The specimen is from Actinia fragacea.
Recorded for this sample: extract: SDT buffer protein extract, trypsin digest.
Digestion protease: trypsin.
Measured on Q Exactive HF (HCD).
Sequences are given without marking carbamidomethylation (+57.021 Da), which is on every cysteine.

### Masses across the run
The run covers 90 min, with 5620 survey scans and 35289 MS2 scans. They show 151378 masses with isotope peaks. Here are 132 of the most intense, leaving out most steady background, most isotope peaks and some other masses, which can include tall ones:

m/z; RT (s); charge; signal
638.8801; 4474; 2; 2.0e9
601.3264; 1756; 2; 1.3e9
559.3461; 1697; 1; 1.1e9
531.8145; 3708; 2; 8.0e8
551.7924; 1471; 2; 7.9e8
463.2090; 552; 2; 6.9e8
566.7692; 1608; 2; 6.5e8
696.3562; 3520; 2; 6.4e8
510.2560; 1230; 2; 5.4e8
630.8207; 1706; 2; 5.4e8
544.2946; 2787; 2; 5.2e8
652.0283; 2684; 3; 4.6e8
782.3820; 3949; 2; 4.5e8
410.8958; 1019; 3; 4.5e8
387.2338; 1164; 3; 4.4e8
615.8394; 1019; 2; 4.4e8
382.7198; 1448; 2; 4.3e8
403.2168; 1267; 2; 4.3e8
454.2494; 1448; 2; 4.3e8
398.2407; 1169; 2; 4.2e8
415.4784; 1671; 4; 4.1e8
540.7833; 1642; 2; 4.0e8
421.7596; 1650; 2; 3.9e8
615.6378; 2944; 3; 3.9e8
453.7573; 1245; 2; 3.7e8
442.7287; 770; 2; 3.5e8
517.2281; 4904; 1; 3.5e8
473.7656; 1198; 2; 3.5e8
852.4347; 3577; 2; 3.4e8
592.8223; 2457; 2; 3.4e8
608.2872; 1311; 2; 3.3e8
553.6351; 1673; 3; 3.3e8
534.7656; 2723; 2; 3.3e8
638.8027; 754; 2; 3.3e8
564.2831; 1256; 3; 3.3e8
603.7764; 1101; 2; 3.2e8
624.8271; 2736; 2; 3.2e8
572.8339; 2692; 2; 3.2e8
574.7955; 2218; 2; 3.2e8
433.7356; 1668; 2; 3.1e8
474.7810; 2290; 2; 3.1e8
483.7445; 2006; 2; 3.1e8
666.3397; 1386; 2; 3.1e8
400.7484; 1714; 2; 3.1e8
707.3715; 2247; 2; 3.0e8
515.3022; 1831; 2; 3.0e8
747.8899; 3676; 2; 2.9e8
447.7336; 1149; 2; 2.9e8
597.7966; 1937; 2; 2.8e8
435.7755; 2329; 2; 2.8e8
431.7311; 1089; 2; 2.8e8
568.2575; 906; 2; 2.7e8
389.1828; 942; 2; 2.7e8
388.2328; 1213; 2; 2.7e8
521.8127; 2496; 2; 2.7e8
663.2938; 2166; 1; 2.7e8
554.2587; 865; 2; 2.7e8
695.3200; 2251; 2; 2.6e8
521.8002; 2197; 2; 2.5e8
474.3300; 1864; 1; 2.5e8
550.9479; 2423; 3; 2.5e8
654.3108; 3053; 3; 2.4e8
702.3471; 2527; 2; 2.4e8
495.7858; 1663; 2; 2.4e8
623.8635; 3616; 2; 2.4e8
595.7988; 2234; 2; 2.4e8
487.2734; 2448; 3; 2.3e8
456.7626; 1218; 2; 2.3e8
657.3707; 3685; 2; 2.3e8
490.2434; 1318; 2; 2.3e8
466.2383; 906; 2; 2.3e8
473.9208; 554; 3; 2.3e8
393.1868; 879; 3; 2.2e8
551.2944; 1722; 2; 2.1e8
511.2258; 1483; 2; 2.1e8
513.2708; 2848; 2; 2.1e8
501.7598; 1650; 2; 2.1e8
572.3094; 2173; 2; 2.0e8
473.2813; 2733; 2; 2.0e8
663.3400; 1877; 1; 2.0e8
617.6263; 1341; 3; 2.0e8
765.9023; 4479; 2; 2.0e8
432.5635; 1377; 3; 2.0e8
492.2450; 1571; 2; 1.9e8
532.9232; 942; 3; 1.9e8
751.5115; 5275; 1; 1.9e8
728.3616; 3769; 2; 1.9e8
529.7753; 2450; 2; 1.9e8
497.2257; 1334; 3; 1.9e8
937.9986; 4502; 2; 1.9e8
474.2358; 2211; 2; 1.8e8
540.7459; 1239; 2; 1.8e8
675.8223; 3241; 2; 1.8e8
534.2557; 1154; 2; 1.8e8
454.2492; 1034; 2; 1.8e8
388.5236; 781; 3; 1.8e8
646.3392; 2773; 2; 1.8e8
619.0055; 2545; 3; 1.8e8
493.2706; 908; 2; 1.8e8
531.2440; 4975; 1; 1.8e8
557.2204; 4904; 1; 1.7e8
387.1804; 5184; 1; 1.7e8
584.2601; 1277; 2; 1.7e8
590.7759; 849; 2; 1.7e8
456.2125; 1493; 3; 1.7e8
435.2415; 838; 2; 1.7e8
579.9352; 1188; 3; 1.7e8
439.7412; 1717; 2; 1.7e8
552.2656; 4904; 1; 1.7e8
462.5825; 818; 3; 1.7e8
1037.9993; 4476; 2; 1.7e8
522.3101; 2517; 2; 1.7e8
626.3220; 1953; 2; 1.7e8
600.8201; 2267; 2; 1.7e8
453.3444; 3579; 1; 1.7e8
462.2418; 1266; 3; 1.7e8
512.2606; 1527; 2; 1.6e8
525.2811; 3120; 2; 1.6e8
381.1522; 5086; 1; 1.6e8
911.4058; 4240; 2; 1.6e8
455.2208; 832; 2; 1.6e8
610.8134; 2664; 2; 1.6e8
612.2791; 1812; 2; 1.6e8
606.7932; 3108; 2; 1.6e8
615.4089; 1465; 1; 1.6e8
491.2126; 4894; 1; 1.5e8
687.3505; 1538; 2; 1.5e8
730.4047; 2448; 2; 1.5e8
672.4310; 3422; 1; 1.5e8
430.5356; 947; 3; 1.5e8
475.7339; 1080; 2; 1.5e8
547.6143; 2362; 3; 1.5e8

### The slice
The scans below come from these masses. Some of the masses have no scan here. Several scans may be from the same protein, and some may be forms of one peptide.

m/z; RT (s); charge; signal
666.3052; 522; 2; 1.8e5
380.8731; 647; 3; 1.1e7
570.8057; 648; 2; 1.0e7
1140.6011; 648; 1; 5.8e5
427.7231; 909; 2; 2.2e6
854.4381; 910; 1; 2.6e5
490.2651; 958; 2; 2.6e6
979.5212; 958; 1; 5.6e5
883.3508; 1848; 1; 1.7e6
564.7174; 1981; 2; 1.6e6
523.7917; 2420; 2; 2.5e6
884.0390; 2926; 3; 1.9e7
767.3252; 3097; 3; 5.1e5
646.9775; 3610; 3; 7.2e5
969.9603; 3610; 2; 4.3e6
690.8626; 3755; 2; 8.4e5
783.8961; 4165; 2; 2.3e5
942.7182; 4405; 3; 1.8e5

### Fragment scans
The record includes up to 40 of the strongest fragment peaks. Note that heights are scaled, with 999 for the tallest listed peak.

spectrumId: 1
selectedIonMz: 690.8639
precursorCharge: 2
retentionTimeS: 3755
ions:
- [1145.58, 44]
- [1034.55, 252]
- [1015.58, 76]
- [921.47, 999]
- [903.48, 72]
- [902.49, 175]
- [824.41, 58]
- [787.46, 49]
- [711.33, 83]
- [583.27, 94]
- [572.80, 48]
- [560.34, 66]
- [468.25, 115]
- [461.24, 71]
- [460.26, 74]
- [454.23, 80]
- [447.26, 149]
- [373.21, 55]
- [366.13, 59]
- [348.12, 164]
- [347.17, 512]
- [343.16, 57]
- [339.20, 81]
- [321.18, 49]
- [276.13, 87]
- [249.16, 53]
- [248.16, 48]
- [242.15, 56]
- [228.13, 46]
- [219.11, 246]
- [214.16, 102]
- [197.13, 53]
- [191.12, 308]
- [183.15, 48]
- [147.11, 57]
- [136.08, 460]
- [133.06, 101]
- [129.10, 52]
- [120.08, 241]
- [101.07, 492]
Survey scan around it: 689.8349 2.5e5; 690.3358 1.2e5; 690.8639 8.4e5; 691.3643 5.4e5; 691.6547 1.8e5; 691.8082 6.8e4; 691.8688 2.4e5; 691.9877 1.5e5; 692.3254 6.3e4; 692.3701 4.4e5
Putative peptide: DSYIDNLIAQTK (90%)
Peak annotations: 147.11 = y1; 248.16 = y2; 447.26 = y4; 560.34 = y5; 787.46 = y7; 902.49 = y8; 1015.58 = y9; 366.13 = b3; 129.10 = y1-H2O; 348.12 = b3-H2O; 343.16 = internal IDN; 101.07 = immonium Q; 136.08 = immonium Y

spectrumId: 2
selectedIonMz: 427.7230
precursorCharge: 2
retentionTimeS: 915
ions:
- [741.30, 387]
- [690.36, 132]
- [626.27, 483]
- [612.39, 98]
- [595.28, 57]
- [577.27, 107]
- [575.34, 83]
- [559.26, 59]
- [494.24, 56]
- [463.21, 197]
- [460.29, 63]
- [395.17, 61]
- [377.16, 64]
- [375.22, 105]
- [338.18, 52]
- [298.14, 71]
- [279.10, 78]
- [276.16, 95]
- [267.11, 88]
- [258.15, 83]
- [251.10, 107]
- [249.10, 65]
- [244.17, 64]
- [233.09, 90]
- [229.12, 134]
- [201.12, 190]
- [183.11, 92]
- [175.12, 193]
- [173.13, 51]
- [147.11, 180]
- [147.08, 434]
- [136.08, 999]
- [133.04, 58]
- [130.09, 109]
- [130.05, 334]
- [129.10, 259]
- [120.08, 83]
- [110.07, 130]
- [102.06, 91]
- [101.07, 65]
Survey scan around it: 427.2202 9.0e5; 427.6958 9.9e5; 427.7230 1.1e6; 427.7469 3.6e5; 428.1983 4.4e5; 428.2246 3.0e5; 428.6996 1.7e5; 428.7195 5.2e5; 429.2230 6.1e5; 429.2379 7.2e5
Putative peptide: EHGAVTLQ (98%)
Peak annotations: 147.08 = y1; 267.11 = b2; 395.17 = b4; 494.24 = b5; 595.28 = b6; 130.05 = y1-NH3; 249.10 = b2-H2O; 377.16 = b4-H2O; 577.27 = b6-H2O; 102.06 = a1; 101.07 = immonium Q; 110.07 = immonium H

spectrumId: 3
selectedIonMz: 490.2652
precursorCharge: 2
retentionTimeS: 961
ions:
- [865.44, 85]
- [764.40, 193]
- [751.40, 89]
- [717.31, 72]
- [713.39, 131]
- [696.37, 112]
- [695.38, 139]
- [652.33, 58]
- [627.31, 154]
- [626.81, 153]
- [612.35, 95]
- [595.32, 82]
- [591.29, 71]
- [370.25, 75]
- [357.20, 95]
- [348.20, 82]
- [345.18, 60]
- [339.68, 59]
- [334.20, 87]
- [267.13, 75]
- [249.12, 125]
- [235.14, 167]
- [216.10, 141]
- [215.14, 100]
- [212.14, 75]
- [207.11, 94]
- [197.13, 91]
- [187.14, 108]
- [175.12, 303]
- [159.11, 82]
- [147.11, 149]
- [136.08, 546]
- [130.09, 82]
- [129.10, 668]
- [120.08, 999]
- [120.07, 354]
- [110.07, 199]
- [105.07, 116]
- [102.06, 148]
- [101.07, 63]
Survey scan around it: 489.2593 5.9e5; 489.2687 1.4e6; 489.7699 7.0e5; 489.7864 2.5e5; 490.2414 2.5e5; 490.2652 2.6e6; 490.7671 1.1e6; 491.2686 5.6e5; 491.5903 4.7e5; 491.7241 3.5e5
Putative peptide: KIQQNTFT (98%)
Peak annotations: 120.07 = y1; 267.13 = y2; 370.25 = b3; 612.35 = b5; 713.39 = b6; 357.20 = b6 2+; 102.06 = y1-H2O; 249.12 = y2-H2O; 595.32 = b5-NH3; 695.38 = b6-H2O; 696.37 = b6-NH3; 348.20 = b6-H2O 2+; 101.07 = immonium Q; 120.08 = immonium F

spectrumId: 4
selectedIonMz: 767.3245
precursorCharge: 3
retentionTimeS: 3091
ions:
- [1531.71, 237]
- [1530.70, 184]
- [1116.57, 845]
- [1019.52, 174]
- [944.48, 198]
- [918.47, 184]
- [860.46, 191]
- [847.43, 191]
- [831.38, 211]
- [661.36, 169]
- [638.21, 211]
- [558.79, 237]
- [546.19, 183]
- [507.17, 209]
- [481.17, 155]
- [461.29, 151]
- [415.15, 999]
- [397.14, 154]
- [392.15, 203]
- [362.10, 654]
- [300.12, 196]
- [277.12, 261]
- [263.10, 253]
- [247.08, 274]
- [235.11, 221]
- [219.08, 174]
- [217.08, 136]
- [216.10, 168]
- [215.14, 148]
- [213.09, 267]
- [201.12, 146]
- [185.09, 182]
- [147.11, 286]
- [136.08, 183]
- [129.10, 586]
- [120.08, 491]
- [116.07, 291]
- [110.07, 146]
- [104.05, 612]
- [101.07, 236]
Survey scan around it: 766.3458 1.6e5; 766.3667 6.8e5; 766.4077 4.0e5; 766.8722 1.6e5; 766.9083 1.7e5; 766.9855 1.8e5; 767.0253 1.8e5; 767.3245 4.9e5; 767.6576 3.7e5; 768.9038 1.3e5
Putative peptide: MDDFEMPDSDPTAADAEWKK isolated at M+1 (99%)
Peak annotations: 147.11 = y1; 461.29 = y3; 661.36 = y5; 847.43 = y7; 918.47 = y8; 1019.52 = y9; 1116.57 = y10; 558.79 = y10 2+; 1530.70 = y14; 831.38 = y15 2+; 247.08 = b2; 362.10 = b3; 638.21 = b5; 129.10 = y1-H2O; 219.08 = a2; 185.09 = internal PD-CO; 213.09 = internal PD; 235.11 = internal DF-CO; 263.10 = internal DF; 277.12 = internal FE; 300.12 = internal PDS; 392.15 = internal DFE; 415.15 = internal PDSD; 507.17 = internal DDFE; 104.05 = immonium M; 120.08 = immonium F; 1531.71 = y14 iso1

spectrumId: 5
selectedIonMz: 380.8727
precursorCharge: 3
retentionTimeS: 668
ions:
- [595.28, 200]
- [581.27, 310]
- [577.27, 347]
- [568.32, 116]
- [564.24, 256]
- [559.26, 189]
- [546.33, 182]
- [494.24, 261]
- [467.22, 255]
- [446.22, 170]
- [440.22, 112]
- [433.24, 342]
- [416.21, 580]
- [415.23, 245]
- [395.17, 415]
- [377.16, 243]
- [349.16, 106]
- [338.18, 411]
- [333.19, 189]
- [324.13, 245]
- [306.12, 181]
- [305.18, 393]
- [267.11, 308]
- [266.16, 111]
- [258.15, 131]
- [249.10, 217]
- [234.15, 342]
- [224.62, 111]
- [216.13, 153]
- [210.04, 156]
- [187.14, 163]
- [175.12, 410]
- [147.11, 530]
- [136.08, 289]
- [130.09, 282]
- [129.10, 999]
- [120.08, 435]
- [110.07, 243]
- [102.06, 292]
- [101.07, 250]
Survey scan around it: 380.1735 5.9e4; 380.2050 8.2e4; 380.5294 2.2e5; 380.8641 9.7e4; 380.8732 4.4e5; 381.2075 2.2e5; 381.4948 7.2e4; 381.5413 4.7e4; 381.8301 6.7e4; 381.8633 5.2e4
Relative to scan 2, the neutral mass is about 286.16 Da heavier. The peaks in common include scan 2's b2, b4, b5 and b6. Shifted by that mass: scan 2's y1 to 433.24 (y4 here).
Putative peptide: EHGAVTLQASK (99%)
Peak annotations: 147.11 = y1; 234.15 = y2; 305.18 = y3; 433.24 = y4; 546.33 = y5; 267.11 = b2; 324.13 = b3; 395.17 = b4; 494.24 = b5; 595.28 = b6; 129.10 = y1-H2O; 130.09 = y1-NH3; 216.13 = y2-H2O; 415.23 = y4-H2O; 416.21 = y4-NH3; 249.10 = b2-H2O; 306.12 = b3-H2O; 377.16 = b4-H2O; 577.27 = b6-H2O; 102.06 = a1; 101.07 = immonium Q; 110.07 = immonium H

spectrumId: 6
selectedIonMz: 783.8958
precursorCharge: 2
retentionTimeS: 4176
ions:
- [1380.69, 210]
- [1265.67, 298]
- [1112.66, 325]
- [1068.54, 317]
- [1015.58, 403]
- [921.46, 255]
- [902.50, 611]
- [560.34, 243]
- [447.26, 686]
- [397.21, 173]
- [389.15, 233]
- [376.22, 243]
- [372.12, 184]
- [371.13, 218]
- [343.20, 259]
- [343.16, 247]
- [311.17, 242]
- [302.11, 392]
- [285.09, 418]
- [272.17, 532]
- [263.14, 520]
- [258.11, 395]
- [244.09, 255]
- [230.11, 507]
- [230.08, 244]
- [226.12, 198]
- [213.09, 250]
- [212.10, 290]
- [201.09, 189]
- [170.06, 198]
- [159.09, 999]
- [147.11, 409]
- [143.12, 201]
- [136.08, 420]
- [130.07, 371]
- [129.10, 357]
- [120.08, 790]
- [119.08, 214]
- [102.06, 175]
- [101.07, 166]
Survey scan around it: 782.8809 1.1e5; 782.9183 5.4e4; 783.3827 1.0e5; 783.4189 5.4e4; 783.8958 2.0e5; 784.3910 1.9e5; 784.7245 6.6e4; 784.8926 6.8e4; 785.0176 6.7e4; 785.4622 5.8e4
Compared with scan 1, this peptide measures about 186.06 Da heavier. The peaks in common include scan 1's y1, y4, y5, y8 and y9.
Putative peptide: WDSYIDNLIAQTK (99%)
Peak annotations: 147.11 = y1; 376.22 = y3; 447.26 = y4; 560.34 = y5; 902.50 = y8; 1015.58 = y9; 1265.67 = y11; 1380.69 = y12; 302.11 = b2; 389.15 = b3; 129.10 = y1-H2O; 371.13 = b3-H2O; 343.16 = internal IDN; 101.07 = immonium Q; 136.08 = immonium Y; 159.09 = immonium W

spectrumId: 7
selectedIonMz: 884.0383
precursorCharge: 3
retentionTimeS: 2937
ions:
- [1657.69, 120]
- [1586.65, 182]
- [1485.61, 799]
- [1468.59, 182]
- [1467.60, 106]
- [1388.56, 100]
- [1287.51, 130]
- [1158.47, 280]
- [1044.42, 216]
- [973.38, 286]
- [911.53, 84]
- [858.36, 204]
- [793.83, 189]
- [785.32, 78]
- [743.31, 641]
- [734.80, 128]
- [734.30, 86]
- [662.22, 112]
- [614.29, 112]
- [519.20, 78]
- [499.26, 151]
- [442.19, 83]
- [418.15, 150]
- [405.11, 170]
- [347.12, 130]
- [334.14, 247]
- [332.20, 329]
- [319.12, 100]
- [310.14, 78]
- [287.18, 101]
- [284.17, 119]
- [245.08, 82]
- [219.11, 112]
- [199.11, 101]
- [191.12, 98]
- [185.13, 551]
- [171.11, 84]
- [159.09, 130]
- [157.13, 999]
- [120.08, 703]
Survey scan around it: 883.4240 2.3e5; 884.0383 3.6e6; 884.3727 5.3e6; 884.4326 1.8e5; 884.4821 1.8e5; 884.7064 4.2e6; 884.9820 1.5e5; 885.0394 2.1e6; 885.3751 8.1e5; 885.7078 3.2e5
Putative peptide: not identified

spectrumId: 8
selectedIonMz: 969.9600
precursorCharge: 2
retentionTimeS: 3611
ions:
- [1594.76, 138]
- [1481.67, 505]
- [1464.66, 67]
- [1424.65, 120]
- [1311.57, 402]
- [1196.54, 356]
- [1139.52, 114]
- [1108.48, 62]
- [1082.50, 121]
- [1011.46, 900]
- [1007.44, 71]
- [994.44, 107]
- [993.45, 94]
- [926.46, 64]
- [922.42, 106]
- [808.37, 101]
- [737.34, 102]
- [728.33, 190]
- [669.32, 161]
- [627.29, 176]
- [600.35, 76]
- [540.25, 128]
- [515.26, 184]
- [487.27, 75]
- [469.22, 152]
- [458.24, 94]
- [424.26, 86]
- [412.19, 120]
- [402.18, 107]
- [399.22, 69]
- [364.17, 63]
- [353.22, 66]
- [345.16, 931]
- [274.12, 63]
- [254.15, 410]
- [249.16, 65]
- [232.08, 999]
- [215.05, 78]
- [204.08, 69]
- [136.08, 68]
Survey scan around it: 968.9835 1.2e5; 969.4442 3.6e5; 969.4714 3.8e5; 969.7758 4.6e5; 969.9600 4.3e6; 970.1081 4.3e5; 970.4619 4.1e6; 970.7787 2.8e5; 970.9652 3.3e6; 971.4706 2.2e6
Putative peptide: ACIIGLDGGAPWTSAGHANA (99%)
Peak annotations: 412.19 = y4; 469.22 = y5; 540.25 = y6; 627.29 = y7; 728.33 = y8; 1011.46 = y10; 1082.50 = y11; 1139.52 = y12; 1196.54 = y13; 1311.57 = y14; 1424.65 = y15; 1481.67 = y16; 1594.76 = y17; 232.08 = b2; 345.16 = b3; 458.24 = b4; 515.26 = b5; 993.45 = y10-H2O; 994.44 = y10-NH3; 1464.66 = y16-NH3; 204.08 = a2; 487.27 = a5; 274.12 = internal CI; 399.22 = internal IGLD

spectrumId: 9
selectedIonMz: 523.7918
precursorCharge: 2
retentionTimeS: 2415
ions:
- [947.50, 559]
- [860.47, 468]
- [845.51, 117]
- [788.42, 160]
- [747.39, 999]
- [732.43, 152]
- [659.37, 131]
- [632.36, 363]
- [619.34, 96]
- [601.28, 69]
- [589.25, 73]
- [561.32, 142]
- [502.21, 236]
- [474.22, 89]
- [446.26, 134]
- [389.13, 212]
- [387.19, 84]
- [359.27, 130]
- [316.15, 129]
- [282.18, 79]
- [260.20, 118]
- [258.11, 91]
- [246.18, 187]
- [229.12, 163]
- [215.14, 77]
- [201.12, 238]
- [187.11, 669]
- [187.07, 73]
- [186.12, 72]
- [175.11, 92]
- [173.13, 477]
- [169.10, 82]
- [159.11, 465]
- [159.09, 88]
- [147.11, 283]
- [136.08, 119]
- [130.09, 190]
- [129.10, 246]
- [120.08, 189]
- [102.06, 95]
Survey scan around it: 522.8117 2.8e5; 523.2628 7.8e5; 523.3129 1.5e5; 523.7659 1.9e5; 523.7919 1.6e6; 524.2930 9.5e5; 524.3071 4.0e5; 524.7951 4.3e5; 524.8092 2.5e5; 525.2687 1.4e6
Putative peptide: VSIDASDIVK (99%)
Peak annotations: 147.11 = y1; 246.18 = y2; 359.27 = y3; 561.32 = y5; 632.36 = y6; 747.39 = y7; 860.47 = y8; 947.50 = y9; 187.11 = b2; 129.10 = y1-H2O; 130.09 = y1-NH3; 169.10 = b2-H2O; 282.18 = b3-H2O; 159.11 = a2; 173.13 = internal SI-CO; 187.07 = internal DA; 201.12 = internal SI; 229.12 = internal ID; 316.15 = internal SID; 387.19 = internal SIDA; 389.13 = internal DASD

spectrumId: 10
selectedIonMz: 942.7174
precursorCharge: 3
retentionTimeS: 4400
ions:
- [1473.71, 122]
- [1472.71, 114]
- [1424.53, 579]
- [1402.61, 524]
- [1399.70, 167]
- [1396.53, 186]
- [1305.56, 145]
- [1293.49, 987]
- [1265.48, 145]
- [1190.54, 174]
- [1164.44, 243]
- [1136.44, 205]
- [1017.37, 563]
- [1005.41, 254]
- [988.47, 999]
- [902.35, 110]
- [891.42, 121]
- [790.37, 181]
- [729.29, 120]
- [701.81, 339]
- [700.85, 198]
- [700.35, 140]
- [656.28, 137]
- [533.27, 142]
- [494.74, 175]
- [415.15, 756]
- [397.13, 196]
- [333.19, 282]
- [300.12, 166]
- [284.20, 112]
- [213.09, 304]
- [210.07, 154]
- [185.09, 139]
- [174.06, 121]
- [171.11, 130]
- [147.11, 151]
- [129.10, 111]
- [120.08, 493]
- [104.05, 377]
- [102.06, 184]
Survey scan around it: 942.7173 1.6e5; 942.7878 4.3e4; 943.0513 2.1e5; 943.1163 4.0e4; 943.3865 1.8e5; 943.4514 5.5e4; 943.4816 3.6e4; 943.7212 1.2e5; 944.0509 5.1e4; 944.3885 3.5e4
Putative peptide: (ac)-MDPNRMDDFEMPDSDPTAADAEWK (99%)
Peak annotations: 147.11 = y1; 333.19 = y2; 533.27 = y4; 790.37 = y7; 891.42 = y8; 988.47 = y9; 494.74 = y9 2+; 1190.54 = y11; 1305.56 = y12; 1402.61 = y13; 701.81 = y13 2+; 174.06 = b1; 656.28 = b5; 902.35 = b7; 1017.37 = b8; 1164.44 = b9; 1293.49 = b10; 1424.53 = b11; 129.10 = y1-H2O; 1136.44 = a9; 1265.48 = a10; 1396.53 = a11; 185.09 = internal DP-CO; 213.09 = internal DP; 300.12 = internal PDS; 415.15 = internal PDSD; 729.29 = internal PNRMDD; 102.06 = immonium E; 104.05 = immonium M; 120.08 = immonium F

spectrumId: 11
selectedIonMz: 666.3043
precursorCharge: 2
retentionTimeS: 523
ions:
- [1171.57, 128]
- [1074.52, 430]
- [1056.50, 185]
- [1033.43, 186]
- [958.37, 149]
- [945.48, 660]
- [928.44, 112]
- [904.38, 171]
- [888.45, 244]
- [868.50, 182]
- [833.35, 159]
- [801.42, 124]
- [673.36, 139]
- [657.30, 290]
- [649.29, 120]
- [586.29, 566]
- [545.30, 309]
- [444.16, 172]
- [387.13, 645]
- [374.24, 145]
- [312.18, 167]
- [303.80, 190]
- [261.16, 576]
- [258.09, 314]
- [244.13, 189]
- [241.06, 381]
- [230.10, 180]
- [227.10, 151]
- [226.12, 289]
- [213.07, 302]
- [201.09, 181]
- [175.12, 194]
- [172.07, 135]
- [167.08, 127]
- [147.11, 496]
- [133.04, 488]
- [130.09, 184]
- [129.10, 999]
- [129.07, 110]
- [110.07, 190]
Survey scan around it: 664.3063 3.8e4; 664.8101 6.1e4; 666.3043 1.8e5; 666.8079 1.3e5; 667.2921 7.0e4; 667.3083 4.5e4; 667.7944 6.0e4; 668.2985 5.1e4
Putative peptide: CPEGSQQGNLNK (99%)
Peak annotations: 147.11 = y1; 261.16 = y2; 374.24 = y3; 545.30 = y5; 673.36 = y6; 801.42 = y7; 888.45 = y8; 945.48 = y9; 1074.52 = y10; 1171.57 = y11; 586.29 = y11 2+; 258.09 = b2; 387.13 = b3; 444.16 = b4; 958.37 = b9; 129.10 = y1-H2O; 130.09 = y1-NH3; 244.13 = y2-NH3; 928.44 = y9-NH3; 1056.50 = y10-H2O; 133.04 = a1; 230.10 = a2; 657.30 = prec-H2O 2+; 172.07 = internal GN; 227.10 = internal PE

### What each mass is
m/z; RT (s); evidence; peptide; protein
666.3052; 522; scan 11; CPEGSQQGNLNK; Profilin (A0A6P8HWP0)
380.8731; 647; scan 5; EHGAVTLQASK; Profilin (A0A6P8HWP0)
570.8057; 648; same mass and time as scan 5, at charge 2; EHGAVTLQASK; Profilin (A0A6P8HWP0)
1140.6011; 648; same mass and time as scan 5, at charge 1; EHGAVTLQASK; Profilin (A0A6P8HWP0)
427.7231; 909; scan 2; EHGAVTLQ; Profilin (A0A6P8HWP0)
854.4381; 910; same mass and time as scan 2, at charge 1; EHGAVTLQ; Profilin (A0A6P8HWP0)
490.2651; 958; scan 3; KIQQNTFT; Filamin-A-like (A0A6P8IWE9)
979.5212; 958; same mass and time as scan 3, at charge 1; KIQQNTFT; Filamin-A-like (A0A6P8IWE9)
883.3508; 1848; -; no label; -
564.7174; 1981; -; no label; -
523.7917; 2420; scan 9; VSIDASDIVK; Filamin-A-like (A0A6P8IWE9)
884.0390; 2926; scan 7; no label; -
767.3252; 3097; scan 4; MDDFEMPDSDPTAADAEWKK isolated at M+1; Filamin-A-like (A0A6P8IWE9)
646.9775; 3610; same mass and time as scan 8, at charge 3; ACIIGLDGGAPWTSAGHANA; Profilin (A0A6P8HWP0)
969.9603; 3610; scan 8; ACIIGLDGGAPWTSAGHANA; Profilin (A0A6P8HWP0)
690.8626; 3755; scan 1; DSYIDNLIAQTK; Profilin (A0A6P8HWP0)
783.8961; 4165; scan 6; WDSYIDNLIAQTK; Profilin (A0A6P8HWP0)
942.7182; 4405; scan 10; (ac)-MDPNRMDDFEMPDSDPTAADAEWK; Filamin-A-like (A0A6P8IWE9)

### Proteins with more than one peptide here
- Scans 1, 2, 5, 6, 8 and 11: 6 peptides of Profilin (LOC116295971, A0A6P8HWP0, Actinia tenebrosa). These scans cover residues 3-15, 26-45, 97-107 and 115-126 of its 140 residues.
- Scans 3, 4, 9 and 10: 4 peptides of Filamin-A-like (LOC116305872, A0A6P8IWE9, Actinia tenebrosa). These scans cover residues 1-32 and 103-112 of its 2923 residues.